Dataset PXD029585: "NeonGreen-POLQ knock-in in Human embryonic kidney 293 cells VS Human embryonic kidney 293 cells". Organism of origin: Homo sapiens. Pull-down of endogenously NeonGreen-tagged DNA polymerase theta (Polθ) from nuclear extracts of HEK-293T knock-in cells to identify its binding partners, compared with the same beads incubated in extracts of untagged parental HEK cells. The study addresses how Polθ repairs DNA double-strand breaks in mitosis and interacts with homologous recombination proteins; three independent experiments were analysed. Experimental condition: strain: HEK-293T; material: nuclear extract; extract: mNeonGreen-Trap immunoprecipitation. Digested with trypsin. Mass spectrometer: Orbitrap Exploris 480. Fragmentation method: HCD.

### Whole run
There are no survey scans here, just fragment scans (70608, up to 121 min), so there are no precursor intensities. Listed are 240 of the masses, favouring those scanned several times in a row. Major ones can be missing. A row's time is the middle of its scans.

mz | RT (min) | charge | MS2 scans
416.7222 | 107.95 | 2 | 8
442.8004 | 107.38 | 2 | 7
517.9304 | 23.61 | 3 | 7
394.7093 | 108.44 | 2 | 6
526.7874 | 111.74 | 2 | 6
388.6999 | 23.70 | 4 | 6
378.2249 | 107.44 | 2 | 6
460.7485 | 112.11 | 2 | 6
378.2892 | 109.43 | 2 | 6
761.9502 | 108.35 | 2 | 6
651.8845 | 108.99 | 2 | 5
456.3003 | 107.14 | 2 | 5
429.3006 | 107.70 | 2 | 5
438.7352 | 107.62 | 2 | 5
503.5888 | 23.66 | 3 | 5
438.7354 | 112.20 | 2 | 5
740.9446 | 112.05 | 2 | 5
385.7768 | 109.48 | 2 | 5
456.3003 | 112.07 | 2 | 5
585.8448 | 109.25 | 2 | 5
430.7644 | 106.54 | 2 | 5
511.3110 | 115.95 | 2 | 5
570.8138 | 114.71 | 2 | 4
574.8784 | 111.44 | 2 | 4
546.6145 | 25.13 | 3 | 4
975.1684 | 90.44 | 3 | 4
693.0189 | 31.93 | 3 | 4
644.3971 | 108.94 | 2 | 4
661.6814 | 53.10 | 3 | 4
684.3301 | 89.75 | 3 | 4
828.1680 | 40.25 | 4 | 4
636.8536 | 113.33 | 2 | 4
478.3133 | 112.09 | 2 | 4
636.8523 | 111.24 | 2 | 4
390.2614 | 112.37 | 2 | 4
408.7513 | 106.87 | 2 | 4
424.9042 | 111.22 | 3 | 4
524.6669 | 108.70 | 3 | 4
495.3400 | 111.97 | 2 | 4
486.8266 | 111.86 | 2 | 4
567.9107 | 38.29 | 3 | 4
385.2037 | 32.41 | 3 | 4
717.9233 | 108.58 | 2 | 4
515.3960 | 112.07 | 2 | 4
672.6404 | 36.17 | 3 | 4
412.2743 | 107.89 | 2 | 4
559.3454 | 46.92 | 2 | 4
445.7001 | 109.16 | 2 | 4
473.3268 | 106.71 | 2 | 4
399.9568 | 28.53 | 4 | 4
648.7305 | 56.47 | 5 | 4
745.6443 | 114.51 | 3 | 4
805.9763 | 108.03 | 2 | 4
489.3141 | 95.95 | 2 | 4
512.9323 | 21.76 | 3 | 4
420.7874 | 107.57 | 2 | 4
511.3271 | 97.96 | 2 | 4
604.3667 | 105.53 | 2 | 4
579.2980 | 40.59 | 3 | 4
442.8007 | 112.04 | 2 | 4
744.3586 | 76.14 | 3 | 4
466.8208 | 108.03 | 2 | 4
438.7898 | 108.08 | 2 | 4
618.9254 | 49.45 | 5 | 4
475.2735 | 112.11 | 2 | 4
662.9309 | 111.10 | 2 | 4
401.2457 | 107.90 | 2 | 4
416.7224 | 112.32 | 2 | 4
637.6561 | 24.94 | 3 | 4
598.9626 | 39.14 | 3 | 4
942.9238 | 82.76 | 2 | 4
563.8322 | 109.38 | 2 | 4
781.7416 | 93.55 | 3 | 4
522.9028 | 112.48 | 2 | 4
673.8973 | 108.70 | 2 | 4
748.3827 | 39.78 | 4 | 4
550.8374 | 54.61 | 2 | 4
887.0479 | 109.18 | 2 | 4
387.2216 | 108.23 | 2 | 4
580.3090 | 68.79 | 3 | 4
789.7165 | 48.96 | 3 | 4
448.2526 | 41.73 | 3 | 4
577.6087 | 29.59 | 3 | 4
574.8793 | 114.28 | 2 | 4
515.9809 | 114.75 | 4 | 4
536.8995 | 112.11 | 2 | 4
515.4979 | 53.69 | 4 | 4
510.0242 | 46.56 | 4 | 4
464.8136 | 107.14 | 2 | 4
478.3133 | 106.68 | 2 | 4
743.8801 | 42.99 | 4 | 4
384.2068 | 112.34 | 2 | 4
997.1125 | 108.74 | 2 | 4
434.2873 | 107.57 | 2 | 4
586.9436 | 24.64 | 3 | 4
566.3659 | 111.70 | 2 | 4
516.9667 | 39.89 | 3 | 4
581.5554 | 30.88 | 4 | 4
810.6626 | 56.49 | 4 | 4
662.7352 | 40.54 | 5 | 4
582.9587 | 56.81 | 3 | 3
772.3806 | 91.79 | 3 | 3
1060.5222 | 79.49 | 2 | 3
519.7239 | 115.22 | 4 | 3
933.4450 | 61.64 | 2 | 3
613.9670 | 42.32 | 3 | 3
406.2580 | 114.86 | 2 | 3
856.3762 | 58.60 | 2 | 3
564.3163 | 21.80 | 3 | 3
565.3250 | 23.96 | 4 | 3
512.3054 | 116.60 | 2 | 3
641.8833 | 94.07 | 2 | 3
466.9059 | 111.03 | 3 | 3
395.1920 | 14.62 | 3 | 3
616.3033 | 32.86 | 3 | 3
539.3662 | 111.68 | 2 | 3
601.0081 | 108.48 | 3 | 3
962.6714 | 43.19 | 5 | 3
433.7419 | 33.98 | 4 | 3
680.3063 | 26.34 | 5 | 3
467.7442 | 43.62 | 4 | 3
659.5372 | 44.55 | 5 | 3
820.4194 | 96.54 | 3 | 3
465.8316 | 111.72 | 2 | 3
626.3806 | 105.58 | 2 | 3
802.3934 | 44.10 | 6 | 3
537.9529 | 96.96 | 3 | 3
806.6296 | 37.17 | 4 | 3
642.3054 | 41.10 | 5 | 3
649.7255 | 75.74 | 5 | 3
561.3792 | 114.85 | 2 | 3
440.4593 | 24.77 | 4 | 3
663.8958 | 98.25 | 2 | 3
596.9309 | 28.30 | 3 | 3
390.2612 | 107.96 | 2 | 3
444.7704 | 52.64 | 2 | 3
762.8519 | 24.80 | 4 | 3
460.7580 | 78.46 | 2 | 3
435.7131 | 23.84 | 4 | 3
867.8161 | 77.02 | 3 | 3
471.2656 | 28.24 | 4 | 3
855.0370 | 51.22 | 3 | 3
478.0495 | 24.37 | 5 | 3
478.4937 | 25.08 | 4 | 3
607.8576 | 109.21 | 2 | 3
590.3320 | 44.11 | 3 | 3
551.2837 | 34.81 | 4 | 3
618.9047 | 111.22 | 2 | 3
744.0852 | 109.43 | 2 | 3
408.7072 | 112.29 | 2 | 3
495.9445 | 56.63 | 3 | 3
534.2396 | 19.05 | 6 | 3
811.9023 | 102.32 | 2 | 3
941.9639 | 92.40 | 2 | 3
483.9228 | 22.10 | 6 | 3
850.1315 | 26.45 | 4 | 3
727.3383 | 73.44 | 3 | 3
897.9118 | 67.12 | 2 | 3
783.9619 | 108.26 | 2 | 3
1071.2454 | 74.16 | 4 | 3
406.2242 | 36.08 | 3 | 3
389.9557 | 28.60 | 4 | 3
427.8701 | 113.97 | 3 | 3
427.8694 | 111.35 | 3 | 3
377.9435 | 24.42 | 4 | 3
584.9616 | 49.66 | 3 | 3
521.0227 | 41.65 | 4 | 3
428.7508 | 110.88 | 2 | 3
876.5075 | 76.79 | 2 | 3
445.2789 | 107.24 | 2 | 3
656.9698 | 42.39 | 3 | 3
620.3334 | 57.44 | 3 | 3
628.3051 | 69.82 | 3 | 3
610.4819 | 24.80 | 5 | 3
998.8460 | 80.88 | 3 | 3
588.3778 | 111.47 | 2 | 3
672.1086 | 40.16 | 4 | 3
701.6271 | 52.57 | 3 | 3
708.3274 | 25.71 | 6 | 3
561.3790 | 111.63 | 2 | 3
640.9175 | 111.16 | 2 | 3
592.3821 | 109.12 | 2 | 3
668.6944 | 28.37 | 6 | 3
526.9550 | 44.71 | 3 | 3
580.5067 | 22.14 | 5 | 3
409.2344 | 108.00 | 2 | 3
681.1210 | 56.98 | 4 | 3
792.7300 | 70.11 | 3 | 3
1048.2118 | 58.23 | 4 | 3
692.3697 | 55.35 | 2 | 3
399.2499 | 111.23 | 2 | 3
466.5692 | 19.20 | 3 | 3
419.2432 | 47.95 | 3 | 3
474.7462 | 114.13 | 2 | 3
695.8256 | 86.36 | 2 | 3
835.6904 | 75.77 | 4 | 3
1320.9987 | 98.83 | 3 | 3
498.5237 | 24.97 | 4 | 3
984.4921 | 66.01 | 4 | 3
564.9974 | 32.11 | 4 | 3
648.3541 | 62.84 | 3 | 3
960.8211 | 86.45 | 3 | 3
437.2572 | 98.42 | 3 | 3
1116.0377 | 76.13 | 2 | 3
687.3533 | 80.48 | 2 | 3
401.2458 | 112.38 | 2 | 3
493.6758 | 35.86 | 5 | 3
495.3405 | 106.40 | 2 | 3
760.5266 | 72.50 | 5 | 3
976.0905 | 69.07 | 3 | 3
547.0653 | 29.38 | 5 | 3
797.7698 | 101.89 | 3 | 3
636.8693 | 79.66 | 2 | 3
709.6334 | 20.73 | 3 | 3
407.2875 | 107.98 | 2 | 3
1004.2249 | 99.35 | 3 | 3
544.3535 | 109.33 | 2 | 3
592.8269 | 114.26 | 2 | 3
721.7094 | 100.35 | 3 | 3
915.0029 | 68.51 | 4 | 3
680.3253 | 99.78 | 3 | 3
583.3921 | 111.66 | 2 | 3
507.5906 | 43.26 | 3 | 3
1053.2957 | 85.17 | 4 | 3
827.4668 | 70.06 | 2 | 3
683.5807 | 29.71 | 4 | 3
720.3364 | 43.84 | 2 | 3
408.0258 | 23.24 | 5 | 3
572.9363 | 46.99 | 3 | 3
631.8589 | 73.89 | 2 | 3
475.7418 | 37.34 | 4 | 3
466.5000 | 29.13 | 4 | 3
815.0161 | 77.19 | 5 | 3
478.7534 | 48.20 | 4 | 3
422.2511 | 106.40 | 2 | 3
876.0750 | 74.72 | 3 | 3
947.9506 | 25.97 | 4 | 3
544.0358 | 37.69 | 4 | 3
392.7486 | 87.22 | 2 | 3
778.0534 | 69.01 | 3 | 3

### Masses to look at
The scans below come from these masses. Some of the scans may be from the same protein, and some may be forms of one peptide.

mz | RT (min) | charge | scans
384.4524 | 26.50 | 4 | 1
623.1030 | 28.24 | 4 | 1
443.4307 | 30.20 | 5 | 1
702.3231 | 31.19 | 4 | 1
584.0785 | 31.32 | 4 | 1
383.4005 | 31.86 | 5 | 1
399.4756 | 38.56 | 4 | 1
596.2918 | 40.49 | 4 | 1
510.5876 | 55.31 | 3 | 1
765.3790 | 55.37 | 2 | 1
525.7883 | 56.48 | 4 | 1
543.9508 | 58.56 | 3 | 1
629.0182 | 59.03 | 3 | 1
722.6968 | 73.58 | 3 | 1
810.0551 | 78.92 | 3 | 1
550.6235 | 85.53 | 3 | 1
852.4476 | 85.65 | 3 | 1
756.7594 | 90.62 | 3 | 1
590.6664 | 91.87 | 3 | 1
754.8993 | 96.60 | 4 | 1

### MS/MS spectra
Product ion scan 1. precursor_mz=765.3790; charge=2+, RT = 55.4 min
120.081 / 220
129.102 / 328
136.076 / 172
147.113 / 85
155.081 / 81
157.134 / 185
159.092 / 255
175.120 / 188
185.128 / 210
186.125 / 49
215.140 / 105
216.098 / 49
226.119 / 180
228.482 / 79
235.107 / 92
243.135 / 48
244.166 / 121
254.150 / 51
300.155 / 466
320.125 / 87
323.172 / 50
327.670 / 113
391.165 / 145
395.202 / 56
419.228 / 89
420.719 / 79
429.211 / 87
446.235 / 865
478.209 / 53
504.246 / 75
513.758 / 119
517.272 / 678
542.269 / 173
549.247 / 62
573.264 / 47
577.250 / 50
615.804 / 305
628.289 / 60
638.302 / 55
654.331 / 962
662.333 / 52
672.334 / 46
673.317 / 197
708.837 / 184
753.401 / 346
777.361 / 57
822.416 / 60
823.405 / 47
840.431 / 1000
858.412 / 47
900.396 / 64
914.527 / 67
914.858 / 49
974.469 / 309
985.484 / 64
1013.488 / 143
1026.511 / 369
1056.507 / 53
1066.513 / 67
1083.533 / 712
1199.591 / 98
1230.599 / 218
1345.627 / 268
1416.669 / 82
Ranked matches:
1. IADFGWSVHAPSSR (near certain, 99%)
Fragment assignments:
120.081 → Imm-F
157.134 → a2
159.092 → Imm-W
175.120 → y1
185.128 → b2
300.155 → b3
320.125 → internal-DFG
395.202 → internal-SVHA
420.719 → y8++
429.211 → b4-H2O
446.235 → y4
478.209 → internal-FGWS
504.246 → b5
513.758 → y9++
517.272 → y5
542.269 → y10++
615.804 → y11++
654.331 → y6
673.317 → y12++
708.837 → y13++
753.401 → y7
777.361 → b7
822.416 → y8-H2O
823.405 → y8-NH3
840.431 → y8
858.412 → b8-H2O
985.484 → a9
1013.488 → b9
1026.511 → y9
1066.513 → b10-H2O
1083.533 → y10
1230.599 → y11
1345.627 → y12
1416.669 → y13

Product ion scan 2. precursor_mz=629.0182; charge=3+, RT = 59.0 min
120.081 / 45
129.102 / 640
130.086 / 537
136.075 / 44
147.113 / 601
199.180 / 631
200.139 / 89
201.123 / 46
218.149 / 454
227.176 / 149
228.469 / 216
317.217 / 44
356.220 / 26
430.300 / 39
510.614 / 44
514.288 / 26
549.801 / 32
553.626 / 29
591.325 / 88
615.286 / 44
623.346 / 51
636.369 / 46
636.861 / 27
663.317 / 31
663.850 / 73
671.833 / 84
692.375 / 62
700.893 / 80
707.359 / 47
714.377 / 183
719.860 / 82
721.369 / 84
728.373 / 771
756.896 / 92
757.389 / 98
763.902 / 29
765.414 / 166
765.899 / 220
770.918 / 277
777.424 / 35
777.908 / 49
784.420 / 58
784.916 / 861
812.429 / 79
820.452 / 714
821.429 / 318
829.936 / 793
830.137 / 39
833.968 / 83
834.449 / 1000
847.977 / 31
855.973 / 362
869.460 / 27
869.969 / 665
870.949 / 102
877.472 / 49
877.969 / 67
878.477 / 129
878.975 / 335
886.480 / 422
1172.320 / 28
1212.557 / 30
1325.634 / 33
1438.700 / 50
Ranked matches:
1. LIEEETARRVEELVAK (near certain, 99%)
Fragment assignments:
129.102 → y1-H2O
130.086 → y1-NH3
147.113 → y1
199.180 → a2
200.139 → y2-H2O
201.123 → y2-NH3
218.149 → y2
227.176 → b2
317.217 → y3
356.220 → b3
430.300 → y4
510.614 → y13+++
549.801 → b9++
553.626 → y14+++
591.325 → y15+++
623.346 → p-NH3+++
636.369 → y11++
663.850 → b11++
692.375 → y12-NH3++
700.893 → y12++
719.860 → b12-NH3++
728.373 → b12++
756.896 → y13-NH3++
765.414 → y13++
784.916 → b13++
821.429 → y14-NH3++
829.936 → y14++
834.449 → b14++
869.969 → b15++
877.472 → y15-H2O++
877.969 → y15-NH3++
878.477 → y15-NH3++ isotope
886.480 → y15++
1438.700 → b12-NH3

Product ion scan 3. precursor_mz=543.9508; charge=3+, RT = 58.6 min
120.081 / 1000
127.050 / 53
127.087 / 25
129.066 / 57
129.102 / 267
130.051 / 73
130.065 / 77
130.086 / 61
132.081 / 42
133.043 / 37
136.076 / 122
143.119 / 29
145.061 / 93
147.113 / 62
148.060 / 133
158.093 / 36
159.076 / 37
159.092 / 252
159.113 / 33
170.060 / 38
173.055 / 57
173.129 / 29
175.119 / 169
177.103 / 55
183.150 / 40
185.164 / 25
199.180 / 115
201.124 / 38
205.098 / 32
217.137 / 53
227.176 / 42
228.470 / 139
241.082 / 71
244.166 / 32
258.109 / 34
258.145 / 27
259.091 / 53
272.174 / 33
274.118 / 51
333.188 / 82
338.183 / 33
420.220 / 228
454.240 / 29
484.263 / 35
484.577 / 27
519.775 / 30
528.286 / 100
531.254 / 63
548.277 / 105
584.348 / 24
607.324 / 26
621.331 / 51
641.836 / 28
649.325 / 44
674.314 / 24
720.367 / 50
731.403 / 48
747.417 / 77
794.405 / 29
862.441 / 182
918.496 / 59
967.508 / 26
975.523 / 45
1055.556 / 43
Ranked matches:
1. KLFSQNTVHWLQE (very likely, 90%)
Fragment assignments:
120.081 → Imm-F
130.051 → y1-H2O
148.060 → y1
159.092 → Imm-W
258.109 → y2-H2O
259.091 → y2-NH3
338.183 → internal-TVH
519.775 → b9-NH3++
528.286 → b9++
621.331 → b10++
918.496 → b8
1055.556 → b9

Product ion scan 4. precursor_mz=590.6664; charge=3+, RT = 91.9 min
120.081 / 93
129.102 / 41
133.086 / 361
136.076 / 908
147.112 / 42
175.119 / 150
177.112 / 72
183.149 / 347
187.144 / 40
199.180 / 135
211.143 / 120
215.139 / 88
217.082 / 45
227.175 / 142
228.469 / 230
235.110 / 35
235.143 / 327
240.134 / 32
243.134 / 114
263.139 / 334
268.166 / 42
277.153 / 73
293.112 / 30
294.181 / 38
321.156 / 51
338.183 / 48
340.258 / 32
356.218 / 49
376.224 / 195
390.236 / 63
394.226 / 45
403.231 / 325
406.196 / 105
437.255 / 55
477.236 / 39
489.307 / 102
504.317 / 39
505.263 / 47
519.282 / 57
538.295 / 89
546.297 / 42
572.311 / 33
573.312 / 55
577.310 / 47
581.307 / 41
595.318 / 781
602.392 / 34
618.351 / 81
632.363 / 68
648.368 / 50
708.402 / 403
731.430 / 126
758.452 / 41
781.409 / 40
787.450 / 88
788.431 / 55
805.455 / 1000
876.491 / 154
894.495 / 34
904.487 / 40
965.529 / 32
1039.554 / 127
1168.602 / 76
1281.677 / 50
Ranked matches:
1. VYLILEYAPLGTVYR (near certain, 99%)
Fragment assignments:
136.076 → Imm-Y
175.119 → y1
183.149 → internal-PL-CO
199.180 → internal-LI-CO
211.143 → internal-PL
215.139 → internal-LE-CO
227.175 → internal-LI
235.143 → a2
243.134 → internal-LE
263.139 → b2
268.166 → internal-PLG
277.153 → internal-YL
293.112 → internal-EY
321.156 → y2-NH3
338.183 → y2
340.258 → internal-LIL
356.218 → internal-ILE
376.224 → b3
390.236 → internal-YLI
394.226 → y7-H2O++
403.231 → y7++
406.196 → internal-LEY
437.255 → y3
477.236 → internal-LEYA
489.307 → b4
519.282 → internal-ILEY
538.295 → y4
577.310 → y5-H2O
595.318 → y5
602.392 → b5
708.402 → y6
731.430 → b6
787.450 → y7-H2O
788.431 → y7-NH3
805.455 → y7
876.491 → y8
894.495 → b7
965.529 → b8
1039.554 → y9
1168.602 → y10
1281.677 → y11

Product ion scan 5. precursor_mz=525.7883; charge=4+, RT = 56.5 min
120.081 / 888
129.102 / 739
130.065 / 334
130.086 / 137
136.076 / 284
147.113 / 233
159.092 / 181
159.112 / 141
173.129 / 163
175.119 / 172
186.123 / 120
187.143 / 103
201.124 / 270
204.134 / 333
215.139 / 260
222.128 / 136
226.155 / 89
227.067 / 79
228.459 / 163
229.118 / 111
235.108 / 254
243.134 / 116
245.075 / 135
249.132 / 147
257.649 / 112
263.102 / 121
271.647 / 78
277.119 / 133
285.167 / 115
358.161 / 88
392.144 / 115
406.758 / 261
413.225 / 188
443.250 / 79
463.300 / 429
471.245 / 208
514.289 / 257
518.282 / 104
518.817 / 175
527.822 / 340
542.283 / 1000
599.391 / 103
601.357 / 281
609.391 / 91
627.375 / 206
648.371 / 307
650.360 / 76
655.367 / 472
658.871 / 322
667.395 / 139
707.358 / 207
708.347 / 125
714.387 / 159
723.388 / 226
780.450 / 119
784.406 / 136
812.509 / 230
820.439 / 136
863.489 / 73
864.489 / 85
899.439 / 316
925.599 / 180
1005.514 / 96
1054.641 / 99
Ranked matches:
1. RQWALEDFEIGRPLGKGK (near certain, 99%)
Fragment assignments:
120.081 → Imm-F
129.102 → y1-H2O
130.086 → y1-NH3
147.113 → y1
159.092 → Imm-W
186.123 → y2-H2O
204.134 → y2
215.139 → internal-LE-CO
227.067 → internal-ED-H2O
235.108 → internal-DF-CO
243.134 → internal-LE
245.075 → internal-ED
263.102 → internal-DF
271.647 → b4++
277.119 → internal-FE
285.167 → b2
358.161 → internal-LED
392.144 → internal-EDF
406.758 → y8++
443.250 → a3
463.300 → y9++
471.245 → b3
514.289 → a4
518.817 → y10-H2O++
527.822 → y10++
542.283 → b4
599.391 → y6
601.357 → y11++
627.375 → a5
650.360 → y12-NH3++
655.367 → b5
658.871 → y12++
714.387 → y13-H2O++
723.388 → y13++
784.406 → b6
812.509 → y8
899.439 → b7
925.599 → y9
1054.641 → y10

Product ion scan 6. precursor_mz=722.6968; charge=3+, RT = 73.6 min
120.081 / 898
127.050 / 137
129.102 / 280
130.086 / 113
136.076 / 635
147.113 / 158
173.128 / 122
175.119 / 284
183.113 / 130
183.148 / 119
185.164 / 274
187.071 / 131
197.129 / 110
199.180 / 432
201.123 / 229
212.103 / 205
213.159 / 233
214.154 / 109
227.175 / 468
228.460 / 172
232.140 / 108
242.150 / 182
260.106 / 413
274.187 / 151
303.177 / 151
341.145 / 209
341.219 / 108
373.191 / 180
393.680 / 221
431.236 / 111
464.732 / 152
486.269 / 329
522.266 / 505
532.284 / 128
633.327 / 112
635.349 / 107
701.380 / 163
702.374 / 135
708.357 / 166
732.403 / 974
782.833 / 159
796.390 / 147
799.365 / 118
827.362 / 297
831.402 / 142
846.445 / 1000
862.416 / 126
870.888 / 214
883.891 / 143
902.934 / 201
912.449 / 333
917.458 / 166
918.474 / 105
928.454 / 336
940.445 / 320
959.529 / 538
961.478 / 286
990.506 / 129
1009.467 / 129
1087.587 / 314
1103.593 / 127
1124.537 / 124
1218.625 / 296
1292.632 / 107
Ranked matches:
1. RTTLCGTLDYLPPEMIEGR with an M+1 precursor (very likely, 90%)
Fragment assignments:
136.076 → Imm-Y
175.119 → y1
232.140 → y2
464.732 → y8++
708.357 → y12-NH3++
831.402 → y7
846.445 → b8
928.454 → y8
961.478 → b9
1124.537 → b10

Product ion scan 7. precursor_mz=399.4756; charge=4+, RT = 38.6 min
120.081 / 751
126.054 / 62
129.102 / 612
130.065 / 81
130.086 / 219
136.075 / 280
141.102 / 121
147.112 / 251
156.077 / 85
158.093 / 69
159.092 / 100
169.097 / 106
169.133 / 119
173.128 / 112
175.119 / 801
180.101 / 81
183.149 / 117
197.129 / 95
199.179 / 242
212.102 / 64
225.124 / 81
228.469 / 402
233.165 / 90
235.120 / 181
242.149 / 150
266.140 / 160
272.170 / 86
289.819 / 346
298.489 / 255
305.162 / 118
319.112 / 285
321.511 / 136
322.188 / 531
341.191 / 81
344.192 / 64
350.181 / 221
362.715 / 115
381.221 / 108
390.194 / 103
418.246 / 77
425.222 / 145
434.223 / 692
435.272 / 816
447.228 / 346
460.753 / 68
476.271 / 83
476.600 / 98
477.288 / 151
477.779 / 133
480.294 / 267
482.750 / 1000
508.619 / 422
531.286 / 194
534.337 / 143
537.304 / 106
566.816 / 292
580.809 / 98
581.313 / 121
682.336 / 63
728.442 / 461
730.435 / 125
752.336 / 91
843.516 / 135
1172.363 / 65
Ranked matches:
1. APVRGDRDPPVLFR (near certain, 99%)
Fragment assignments:
120.081 → Imm-F
141.102 → a2
158.093 → y1-NH3
169.097 → b2
169.133 → internal-PV-CO
175.119 → y1
197.129 → internal-PV
289.819 → b8+++
305.162 → y2-NH3
322.188 → y2
418.246 → y3-NH3
425.222 → b8-H2O++
434.223 → b8++
435.272 → y3
476.271 → y12+++
482.750 → b9++
508.619 → y13+++
534.337 → y4
580.809 → b11++
581.313 → b11++ isotope
728.442 → y6

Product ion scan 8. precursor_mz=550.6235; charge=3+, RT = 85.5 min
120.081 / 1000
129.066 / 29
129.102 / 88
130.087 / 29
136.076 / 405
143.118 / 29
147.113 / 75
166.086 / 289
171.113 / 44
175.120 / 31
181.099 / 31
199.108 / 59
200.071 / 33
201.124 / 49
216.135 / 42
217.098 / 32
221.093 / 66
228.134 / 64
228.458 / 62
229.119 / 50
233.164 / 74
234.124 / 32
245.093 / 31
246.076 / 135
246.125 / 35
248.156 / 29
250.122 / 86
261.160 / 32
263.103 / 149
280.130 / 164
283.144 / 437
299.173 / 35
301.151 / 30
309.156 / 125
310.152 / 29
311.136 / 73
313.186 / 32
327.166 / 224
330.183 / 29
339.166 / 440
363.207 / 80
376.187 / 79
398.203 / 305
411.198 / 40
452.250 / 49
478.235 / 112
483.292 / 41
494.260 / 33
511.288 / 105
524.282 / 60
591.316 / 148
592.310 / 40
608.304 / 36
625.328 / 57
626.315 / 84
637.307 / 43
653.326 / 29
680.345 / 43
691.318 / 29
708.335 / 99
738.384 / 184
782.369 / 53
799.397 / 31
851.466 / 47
Ranked matches:
1. QNKGIEELFLDLCK (near certain, 99%)
Fragment assignments:
120.081 → Imm-F
129.102 → y1-H2O
130.087 → y1-NH3
147.113 → y1
250.122 → y2
327.166 → b6-NH3++
363.207 → y3
376.187 → internal-FLD
411.198 → b4-NH3
478.235 → y4
524.282 → b5-NH3
591.316 → y5
653.326 → b6-NH3
738.384 → y6
782.369 → b7-NH3
799.397 → b7
851.466 → y7

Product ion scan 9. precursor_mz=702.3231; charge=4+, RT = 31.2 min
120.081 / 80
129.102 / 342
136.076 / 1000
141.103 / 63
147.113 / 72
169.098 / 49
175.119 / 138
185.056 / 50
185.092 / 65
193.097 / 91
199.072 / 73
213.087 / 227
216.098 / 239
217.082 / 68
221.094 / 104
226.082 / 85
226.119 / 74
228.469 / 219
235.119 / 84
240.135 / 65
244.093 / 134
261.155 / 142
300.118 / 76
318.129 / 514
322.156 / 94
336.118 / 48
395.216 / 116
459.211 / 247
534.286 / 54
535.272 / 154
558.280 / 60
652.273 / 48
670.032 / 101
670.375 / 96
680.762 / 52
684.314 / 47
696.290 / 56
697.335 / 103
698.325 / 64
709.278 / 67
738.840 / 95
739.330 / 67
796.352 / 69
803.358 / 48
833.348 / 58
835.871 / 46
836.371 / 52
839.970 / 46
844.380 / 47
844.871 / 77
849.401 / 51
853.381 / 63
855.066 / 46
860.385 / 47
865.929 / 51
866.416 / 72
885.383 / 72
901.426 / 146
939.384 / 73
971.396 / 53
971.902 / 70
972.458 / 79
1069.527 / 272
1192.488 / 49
Ranked matches:
1. NEGSYGGHHHPSAPHATPAGFYSSVNK (very likely, 90%)
Fragment assignments:
120.081 → Imm-F
129.102 → y1-H2O
136.076 → Imm-Y
147.113 → y1
216.098 → a2
226.082 → b2-H2O
226.119 → internal-PAG
244.093 → b2
261.155 → y2
459.211 → internal-HHPS
534.286 → y5
535.272 → y10++
855.066 → y25+++
860.385 → b17-H2O++
865.929 → y17++
901.426 → y8
939.384 → b9
1069.527 → y10

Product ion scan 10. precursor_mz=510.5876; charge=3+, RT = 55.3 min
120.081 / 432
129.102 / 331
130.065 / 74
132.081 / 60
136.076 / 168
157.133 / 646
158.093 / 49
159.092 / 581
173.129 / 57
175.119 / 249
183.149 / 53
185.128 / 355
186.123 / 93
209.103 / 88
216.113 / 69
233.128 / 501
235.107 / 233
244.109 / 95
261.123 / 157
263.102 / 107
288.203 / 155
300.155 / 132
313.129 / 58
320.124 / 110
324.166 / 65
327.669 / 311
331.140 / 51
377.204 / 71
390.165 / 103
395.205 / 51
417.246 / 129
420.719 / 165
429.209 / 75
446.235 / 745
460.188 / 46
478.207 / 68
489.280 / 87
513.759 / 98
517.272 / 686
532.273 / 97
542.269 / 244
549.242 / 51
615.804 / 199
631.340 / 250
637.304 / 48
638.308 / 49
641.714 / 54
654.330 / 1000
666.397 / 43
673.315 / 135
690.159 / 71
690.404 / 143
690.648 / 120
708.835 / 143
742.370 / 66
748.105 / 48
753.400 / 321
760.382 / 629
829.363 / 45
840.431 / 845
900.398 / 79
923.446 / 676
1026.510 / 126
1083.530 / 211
Same neutral mass as scan 1, in a different charge state and at about the same time. Recurring here: that scan's y8++, y9, y9++, y10, y10++, y11++, y12++ and y13++.
Ranked matches:
1. IADFGWSVHAPSSR (near certain, 99%)
Fragment assignments:
120.081 → Imm-F
157.133 → a2
158.093 → y1-NH3
159.092 → Imm-W
175.119 → y1
185.128 → b2
209.103 → internal-HA
216.113 → internal-GW-CO
235.107 → internal-DF-CO
244.109 → internal-GW
263.102 → internal-DF
300.155 → b3
313.129 → internal-GWS-H2O
320.124 → internal-DFG
324.166 → internal-SVH
327.669 → y6++
331.140 → internal-GWS
377.204 → y7++
395.205 → internal-SVHA
420.719 → y8++
429.209 → b4-H2O
446.235 → y4
478.207 → internal-FGWS
513.759 → y9++
517.272 → y5
542.269 → y10++
615.804 → y11++
637.304 → y6-NH3
654.330 → y6
673.315 → y12++
708.835 → y13++
753.400 → y7
840.431 → y8
1026.510 → y9
1083.530 → y10

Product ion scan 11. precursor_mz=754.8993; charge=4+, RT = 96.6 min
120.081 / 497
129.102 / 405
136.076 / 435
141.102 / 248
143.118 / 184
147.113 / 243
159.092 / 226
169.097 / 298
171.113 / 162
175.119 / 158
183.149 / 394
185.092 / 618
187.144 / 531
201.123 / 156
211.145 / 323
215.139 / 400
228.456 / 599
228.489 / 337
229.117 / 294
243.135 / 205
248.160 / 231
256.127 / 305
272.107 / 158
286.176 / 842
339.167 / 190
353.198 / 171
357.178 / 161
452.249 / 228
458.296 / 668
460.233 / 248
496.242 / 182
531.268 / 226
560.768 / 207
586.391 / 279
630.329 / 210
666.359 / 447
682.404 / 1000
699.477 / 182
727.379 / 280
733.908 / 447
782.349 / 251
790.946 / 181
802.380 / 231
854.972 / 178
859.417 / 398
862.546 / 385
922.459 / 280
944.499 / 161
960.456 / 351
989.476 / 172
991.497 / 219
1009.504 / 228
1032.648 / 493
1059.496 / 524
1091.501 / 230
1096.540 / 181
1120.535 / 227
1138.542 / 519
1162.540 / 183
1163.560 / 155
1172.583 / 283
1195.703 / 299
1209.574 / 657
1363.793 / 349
Ranked matches:
1. [Acetyl]-AAATIVHDTSEAVELCPAYGLYLKPITK (near certain, 99%)
Fragment assignments:
129.102 → y1-H2O
136.076 → Imm-Y
141.102 → internal-PA-CO
143.118 → internal-AV-CO
147.113 → y1
169.097 → internal-PA
171.113 → internal-AV
183.149 → internal-PI-CO
185.092 → b2
187.144 → internal-TI-CO
201.123 → internal-VE-CO
211.145 → internal-PI
215.139 → internal-TI
229.117 → internal-VE
243.135 → internal-EL
248.160 → y2
256.127 → b3
272.107 → internal-CPA
286.176 → internal-ATI
339.167 → b4-H2O
357.178 → b4
452.249 → b5-H2O
458.296 → y4
496.242 → b10-H2O++
560.768 → b11-H2O++
586.391 → y5
682.404 → y12++
699.477 → y6
733.908 → y13++
854.972 → y15++
862.546 → y7
922.459 → b9
991.497 → b10-H2O
1009.504 → b10
1032.648 → y9
1120.535 → b11-H2O
1138.542 → b11
1195.703 → y10
1209.574 → b12
1363.793 → y12

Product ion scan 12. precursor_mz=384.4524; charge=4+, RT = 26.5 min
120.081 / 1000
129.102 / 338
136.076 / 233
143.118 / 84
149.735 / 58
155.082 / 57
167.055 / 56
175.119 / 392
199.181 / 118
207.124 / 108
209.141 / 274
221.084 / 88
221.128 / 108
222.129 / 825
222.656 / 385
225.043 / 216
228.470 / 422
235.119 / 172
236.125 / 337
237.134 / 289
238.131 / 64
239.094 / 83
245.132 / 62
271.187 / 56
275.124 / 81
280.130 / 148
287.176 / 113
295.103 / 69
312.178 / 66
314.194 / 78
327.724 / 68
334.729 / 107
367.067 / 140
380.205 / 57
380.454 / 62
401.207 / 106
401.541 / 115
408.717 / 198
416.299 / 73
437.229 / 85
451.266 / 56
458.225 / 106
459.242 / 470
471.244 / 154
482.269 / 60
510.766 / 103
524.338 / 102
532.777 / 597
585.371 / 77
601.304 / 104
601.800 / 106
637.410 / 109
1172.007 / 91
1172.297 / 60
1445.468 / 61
Ranked matches:
1. HVPHFTNEELRR (near certain, 99%)
Fragment assignments:
120.081 → Imm-F
175.119 → y1
207.124 → internal-PH-CO
209.141 → a2
222.656 → y3++
235.119 → internal-PH
236.125 → b4++
237.134 → b2
287.176 → y4++
314.194 → y2-NH3
401.207 → y9+++
401.541 → y9+++ isotope
408.717 → y6++
459.242 → y7++
471.244 → b4
532.777 → y8++
601.304 → y9++
601.800 → y9++ isotope

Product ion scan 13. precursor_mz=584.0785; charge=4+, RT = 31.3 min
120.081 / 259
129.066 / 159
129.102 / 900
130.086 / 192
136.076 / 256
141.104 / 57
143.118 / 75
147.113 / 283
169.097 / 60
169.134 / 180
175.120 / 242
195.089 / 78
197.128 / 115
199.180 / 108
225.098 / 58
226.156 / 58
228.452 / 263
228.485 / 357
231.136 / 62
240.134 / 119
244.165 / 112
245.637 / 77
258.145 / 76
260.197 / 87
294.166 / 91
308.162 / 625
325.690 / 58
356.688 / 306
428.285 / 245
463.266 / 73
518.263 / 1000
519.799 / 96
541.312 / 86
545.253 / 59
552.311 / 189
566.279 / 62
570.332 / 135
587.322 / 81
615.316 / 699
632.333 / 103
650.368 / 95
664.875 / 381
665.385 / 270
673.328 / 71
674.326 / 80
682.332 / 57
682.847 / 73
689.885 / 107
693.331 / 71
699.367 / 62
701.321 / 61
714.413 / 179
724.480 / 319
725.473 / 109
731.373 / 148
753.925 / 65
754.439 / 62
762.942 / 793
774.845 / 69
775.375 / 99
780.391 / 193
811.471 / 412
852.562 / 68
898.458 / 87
Ranked matches:
1. KEM[Oxidation]LPPPPVSSSSQKPAKPALK (near certain, 99%)
Fragment assignments:
129.102 → y1-H2O
130.086 → y1-NH3
141.104 → internal-PA-CO
147.113 → y1
169.097 → internal-PA
169.134 → internal-PV-CO
197.128 → internal-PV
226.156 → internal-KP
240.134 → b2-H2O
258.145 → b2
260.197 → y2
308.162 → b5++
356.688 → b6++
428.285 → y4
518.263 → b4
541.312 → y16+++
545.253 → internal-PVSSSS
587.322 → a5
615.316 → b5
664.875 → y13++
714.413 → y14++
724.480 → y7
762.942 → y15++
811.471 → y16++
852.562 → y8

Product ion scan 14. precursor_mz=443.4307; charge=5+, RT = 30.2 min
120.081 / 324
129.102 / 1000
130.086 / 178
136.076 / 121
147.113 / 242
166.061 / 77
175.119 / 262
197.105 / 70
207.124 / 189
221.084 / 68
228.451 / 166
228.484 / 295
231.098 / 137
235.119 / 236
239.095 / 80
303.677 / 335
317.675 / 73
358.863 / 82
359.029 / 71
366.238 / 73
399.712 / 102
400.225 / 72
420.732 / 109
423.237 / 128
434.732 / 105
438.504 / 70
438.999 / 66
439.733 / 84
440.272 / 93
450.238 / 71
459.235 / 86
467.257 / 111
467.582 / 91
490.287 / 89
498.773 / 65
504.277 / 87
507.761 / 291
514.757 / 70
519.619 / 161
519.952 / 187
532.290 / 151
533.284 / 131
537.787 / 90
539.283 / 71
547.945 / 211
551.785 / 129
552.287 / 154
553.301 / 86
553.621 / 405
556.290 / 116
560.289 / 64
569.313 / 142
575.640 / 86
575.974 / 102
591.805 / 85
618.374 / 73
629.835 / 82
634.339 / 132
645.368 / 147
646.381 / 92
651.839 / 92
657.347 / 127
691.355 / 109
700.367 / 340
Ranked matches:
1. GSRVPHPHPHPPPYPHFTR (near certain, 99%)
Fragment assignments:
120.081 → Imm-F
136.076 → Imm-Y
175.119 → y1
317.675 → b6++
400.225 → b4
423.237 → y3
434.732 → b8++
450.238 → y7-H2O++
459.235 → y7++
490.287 → internal-RVPH
507.761 → y8++
551.785 → b10++
552.287 → b10++ isotope
556.290 → y9++
560.289 → y4
591.805 → b11-NH3++
634.339 → b6
657.347 → y5
Probable second peptide in the scan: LRDFLLEHRK (3+, m/z 442.93): y1 147.113, y3 440.272, b4 532.290, y4 569.313, b5 645.368

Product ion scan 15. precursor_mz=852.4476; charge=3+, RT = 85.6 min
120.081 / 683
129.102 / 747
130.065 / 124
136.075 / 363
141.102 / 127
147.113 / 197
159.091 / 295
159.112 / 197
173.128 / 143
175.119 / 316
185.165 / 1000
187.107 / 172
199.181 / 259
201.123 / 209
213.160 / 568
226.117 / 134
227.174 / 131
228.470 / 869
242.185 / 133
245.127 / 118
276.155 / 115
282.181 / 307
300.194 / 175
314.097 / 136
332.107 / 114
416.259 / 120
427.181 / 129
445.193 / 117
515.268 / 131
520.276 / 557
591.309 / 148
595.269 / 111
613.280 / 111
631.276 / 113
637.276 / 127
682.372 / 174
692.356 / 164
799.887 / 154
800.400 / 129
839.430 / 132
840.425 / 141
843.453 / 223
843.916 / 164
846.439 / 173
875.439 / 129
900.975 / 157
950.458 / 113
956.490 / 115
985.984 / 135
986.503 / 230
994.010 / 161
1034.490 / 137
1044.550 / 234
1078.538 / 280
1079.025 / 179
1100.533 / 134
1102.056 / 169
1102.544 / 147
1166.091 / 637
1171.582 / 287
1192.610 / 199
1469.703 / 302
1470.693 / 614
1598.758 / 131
Ranked matches:
1. ISRVEFTFPDFVTEGARDLISR (toss-up, 60%)
Fragment assignments:
120.081 → Imm-F
173.128 → a2
175.119 → y1
201.123 → b2
245.127 → y2-NH3
682.372 → y12++
846.439 → p-H2O+++
985.984 → y17++
1034.490 → b18++
1192.610 → b10
Probable second peptide in the scan: VLSVDESIIKPEQEFFTAPFEK (3+, m/z 851.78): y1 147.113, b2 213.160, y2 276.155, b3 300.194, y4 520.276, y7 839.430, y8 986.503

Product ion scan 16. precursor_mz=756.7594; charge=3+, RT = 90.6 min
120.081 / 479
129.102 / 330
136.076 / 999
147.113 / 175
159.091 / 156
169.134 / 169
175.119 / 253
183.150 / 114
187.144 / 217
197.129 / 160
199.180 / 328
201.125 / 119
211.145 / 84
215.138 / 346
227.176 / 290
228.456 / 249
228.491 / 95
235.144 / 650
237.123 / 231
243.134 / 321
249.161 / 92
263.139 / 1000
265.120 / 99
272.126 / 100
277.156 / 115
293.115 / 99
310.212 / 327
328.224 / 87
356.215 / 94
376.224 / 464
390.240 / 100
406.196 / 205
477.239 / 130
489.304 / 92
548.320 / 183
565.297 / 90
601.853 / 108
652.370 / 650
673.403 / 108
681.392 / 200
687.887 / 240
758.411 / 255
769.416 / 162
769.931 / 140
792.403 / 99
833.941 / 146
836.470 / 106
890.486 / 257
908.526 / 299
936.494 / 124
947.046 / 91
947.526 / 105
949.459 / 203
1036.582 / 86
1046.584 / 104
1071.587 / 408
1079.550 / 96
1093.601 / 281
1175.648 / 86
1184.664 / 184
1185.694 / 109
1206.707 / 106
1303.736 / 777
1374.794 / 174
Compared with scan 4, this peptide measures about 498.28 Da heavier. The peaks in common include scan 4's b2, b3 and b4. Moved by the same mass: that scan's y1 to 673.403 (y5 here), y2 to 836.470 (y6 here), y4 to 1036.582 (y8 here), y5 to 1093.601 (y9 here), y6 to 1206.707 (y10 here).
Ranked matches:
1. VYLILEYAPLGTVYRELQK (near certain, 99%)
Fragment assignments:
129.102 → y1-H2O
136.076 → Imm-Y
147.113 → y1
183.150 → internal-PL-CO
199.180 → internal-LI-CO
201.125 → internal-TV
211.145 → internal-PL
215.138 → internal-LE-CO
227.176 → internal-LI
235.144 → a2
243.134 → internal-LE
249.161 → internal-YL-CO
263.139 → b2
265.120 → internal-EY-CO
277.156 → internal-YL
293.115 → internal-EY
376.224 → b3
390.240 → internal-YLI
406.196 → internal-LEY
489.304 → b4
652.370 → y11++
673.403 → y5
687.887 → y12++
769.416 → y13++
833.941 → y14++
836.470 → y6
890.486 → y15++
947.046 → y16++
947.526 → b8-H2O
1036.582 → y8
1093.601 → y9
1175.648 → b10
1206.707 → y10
1303.736 → y11
1374.794 → y12

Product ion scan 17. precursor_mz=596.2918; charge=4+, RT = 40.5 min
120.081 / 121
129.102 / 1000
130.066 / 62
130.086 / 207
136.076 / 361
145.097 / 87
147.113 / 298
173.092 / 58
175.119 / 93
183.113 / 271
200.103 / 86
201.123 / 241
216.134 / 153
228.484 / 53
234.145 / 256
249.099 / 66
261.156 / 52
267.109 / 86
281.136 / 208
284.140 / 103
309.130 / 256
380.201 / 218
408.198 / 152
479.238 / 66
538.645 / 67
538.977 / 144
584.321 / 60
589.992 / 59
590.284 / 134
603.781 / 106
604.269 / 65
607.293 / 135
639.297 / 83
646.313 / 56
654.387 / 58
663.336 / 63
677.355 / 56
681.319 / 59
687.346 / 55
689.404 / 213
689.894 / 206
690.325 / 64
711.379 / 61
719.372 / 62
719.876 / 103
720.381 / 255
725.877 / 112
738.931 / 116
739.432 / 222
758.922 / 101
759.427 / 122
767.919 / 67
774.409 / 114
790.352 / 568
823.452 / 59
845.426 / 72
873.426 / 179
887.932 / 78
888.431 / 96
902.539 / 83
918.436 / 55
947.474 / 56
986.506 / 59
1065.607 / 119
Ranked matches:
1. EVLEHPWITANSSKPSNCQNK (very likely, 90%)
Fragment assignments:
129.102 → y1-H2O
130.086 → y1-NH3
147.113 → y1
201.123 → a2
261.156 → y2
603.781 → y11++
639.297 → y12++
687.346 → b6-H2O
790.352 → y7
845.426 → b15++
873.426 → b7-H2O
887.932 → y16++
888.431 → y16++ isotope
986.506 → b8-H2O
Probable second peptide in the scan: GGGHVAQIYAIRQSISK (3+, m/z 595.66): y2 234.145, b4 309.130, b5 408.198, b6 479.238, b7 607.293, b8 720.381, y8 902.539, y9 1065.607

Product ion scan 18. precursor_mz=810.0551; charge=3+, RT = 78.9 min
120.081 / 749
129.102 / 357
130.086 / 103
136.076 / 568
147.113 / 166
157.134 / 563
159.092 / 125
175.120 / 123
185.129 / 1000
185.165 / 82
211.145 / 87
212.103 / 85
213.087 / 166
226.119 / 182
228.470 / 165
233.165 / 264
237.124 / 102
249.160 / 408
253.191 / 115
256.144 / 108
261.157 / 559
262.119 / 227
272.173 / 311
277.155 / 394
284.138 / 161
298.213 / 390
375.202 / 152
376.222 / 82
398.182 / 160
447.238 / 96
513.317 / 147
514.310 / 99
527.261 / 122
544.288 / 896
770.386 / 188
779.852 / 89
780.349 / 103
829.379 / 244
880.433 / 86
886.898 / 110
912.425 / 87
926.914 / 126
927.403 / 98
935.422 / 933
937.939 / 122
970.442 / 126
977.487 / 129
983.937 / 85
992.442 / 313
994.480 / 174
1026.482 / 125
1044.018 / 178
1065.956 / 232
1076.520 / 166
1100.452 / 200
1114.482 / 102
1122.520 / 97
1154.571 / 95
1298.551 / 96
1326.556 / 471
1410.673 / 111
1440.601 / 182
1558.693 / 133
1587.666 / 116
Ranked matches:
1. LALFNPDVCWDRNNPEPWNK (near certain, 99%)
Fragment assignments:
120.081 → Imm-F
129.102 → y1-H2O
130.086 → y1-NH3
147.113 → y1
157.134 → a2
159.092 → Imm-W
185.129 → b2
212.103 → internal-NP
213.087 → internal-PD
256.144 → internal-PW-CO
261.157 → y2
262.119 → internal-FN
284.138 → internal-PW
298.213 → b3
375.202 → internal-LFN
398.182 → internal-PWN
447.238 → y3
527.261 → y4-NH3
544.288 → y4
770.386 → y6
779.852 → y12++
780.349 → y12++ isotope
829.379 → y13++
886.898 → y14++
926.914 → y15-NH3++
935.422 → y15++
983.937 → y16-NH3++
992.442 → y16++
1122.520 → y18++
1154.571 → y9
1558.693 → y12

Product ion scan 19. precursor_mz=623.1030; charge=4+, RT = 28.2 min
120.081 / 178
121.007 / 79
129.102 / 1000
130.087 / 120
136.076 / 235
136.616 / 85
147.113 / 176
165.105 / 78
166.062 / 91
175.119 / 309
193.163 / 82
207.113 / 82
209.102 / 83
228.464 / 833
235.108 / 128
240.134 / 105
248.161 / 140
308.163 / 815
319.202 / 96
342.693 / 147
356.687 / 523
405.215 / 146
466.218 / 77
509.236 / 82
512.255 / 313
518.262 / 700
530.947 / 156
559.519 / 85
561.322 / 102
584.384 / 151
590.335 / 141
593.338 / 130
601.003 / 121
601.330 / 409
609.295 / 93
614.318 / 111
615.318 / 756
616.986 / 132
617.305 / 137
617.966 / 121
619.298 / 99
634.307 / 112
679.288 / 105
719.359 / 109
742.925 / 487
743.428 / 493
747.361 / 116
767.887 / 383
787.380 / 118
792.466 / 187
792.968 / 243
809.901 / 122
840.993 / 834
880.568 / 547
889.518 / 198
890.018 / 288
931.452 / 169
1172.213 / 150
Compared with scan 13, the neutral mass is about 156.10 Da heavier. Recurring here: that scan's b4, b5, b5++ and b6++. Moved by the same mass, divided by the ion's charge: scan 13's y4 to 584.384 (y5 here), y7 to 880.568 (y8 here), y13++ to 742.925 (y14++ here), y14++ to 792.466 (y15++ here), y15++ to 840.993 (y16++ here).
Ranked matches:
1. KEM[Oxidation]LPPPPVSSSSQKPAKPALKR (very likely, 90%)
Fragment assignments:
175.119 → y1
240.134 → b2-H2O
308.163 → b5++
356.687 → b6++
405.215 → b7++
518.262 → b4
584.384 → y5
593.338 → y17+++
615.318 → b5
742.925 → y14++
743.428 → y14++ isotope
792.466 → y15++
792.968 → y15++ isotope
840.993 → y16++
880.568 → y8
889.518 → y17++
890.018 → y17++ isotope

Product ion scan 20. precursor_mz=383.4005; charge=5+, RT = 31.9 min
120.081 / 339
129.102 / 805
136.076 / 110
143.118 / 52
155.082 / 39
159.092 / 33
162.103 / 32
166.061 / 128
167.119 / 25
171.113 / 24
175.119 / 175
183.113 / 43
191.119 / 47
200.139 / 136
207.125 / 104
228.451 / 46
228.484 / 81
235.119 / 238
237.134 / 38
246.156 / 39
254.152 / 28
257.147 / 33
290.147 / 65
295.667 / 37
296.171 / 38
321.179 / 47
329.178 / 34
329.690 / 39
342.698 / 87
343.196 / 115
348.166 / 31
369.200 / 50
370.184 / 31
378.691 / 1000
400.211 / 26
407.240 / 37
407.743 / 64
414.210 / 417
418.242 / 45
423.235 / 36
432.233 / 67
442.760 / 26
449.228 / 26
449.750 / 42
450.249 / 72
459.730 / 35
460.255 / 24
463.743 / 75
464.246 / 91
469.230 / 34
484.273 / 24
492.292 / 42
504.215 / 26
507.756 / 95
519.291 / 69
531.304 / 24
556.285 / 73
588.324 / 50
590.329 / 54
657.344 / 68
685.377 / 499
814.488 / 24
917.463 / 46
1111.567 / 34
Compared with scan 14, this peptide measures about 300.15 Da lighter. The peaks in common include that scan's y1, y3, y5, y8++ and y9++.
Ranked matches:
1. VPHPHPHPPPYPHFTR (very likely, 90%)
Fragment assignments:
120.081 → Imm-F
136.076 → Imm-Y
175.119 → y1
329.178 → y5++
423.235 → y3
449.228 → y11+++
507.756 → y8++
556.285 → y9++
657.344 → y5
917.463 → y7
1111.567 → y9
Probable second peptide in the scan: RRAEAGDAVVAKPGVWAR (5+, m/z 382.62): y2 246.156, y3 432.233, y4 531.304, y5 588.324, y6 685.377

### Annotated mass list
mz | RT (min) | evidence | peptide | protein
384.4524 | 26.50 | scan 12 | HVPHFTNEELRR | FASTKD3
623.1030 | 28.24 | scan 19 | KEM[Oxidation]LPPPPVSSSSQKPAKPALKR | AFF1
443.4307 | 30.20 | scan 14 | GSRVPHPHPHPPPYPHFTR | SAFB2
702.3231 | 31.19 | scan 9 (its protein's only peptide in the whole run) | NEGSYGGHHHPSAPHATPAGFYSSVNK | HOXC11 (rests on one peptide)
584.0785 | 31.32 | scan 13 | KEM[Oxidation]LPPPPVSSSSQKPAKPALK | AFF1
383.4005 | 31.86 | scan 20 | VPHPHPHPPPYPHFTR | SAFB2
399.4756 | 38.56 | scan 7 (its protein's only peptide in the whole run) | APVRGDRDPPVLFR | ZNF688 (rests on one peptide)
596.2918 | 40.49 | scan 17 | EVLEHPWITANSSKPSNCQNK | AURKA
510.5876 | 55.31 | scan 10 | IADFGWSVHAPSSR | AURKA
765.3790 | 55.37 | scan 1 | IADFGWSVHAPSSR | AURKA
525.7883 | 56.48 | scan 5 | RQWALEDFEIGRPLGKGK | AURKA
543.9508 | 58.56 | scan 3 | KLFSQNTVHWLQE | FASTKD3
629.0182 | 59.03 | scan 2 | LIEEETARRVEELVAK | ARGLU1
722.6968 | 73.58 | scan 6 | RTTLCGTLDYLPPEMIEGR with an M+1 precursor | AURKA
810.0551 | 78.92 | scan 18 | LALFNPDVCWDRNNPEPWNK | NDUFA4
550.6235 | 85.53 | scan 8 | QNKGIEELFLDLCK | RAB21
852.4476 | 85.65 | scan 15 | ISRVEFTFPDFVTEGARDLISR (uncertain) | AURKA, if the peptide is right
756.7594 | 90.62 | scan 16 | VYLILEYAPLGTVYRELQK | AURKA
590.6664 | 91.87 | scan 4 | VYLILEYAPLGTVYR | AURKA
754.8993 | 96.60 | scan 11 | [Acetyl]-AAATIVHDTSEAVELCPAYGLYLKPITK | AKAP17A

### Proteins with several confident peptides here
- Scans 1, 4, 5, 6, 10, 16 and 17: 6 peptides of Aurora kinase A (AURKA, O14965). These scans cover residues 126-143, 206-224, 272-304 and 376-396 of its 403 residues. Scan 15 may belong here too.
- Scans 3 and 12: 2 peptides of FAST kinase domain-containing protein 3, mitochondrial (FASTKD3, Q14CZ7). These scans cover residues 325-336 and 650-662 of its 662 residues.
- Scans 13 and 19: 2 peptides of AF4/FMR2 family member 1 (AFF1, P51825). These scans cover residues 862-884 of its 1210 residues.
- Scans 14 and 20: 2 peptides of Scaffold attachment factor B2 (SAFB2, Q14151). These scans cover residues 933-951 of its 953 residues.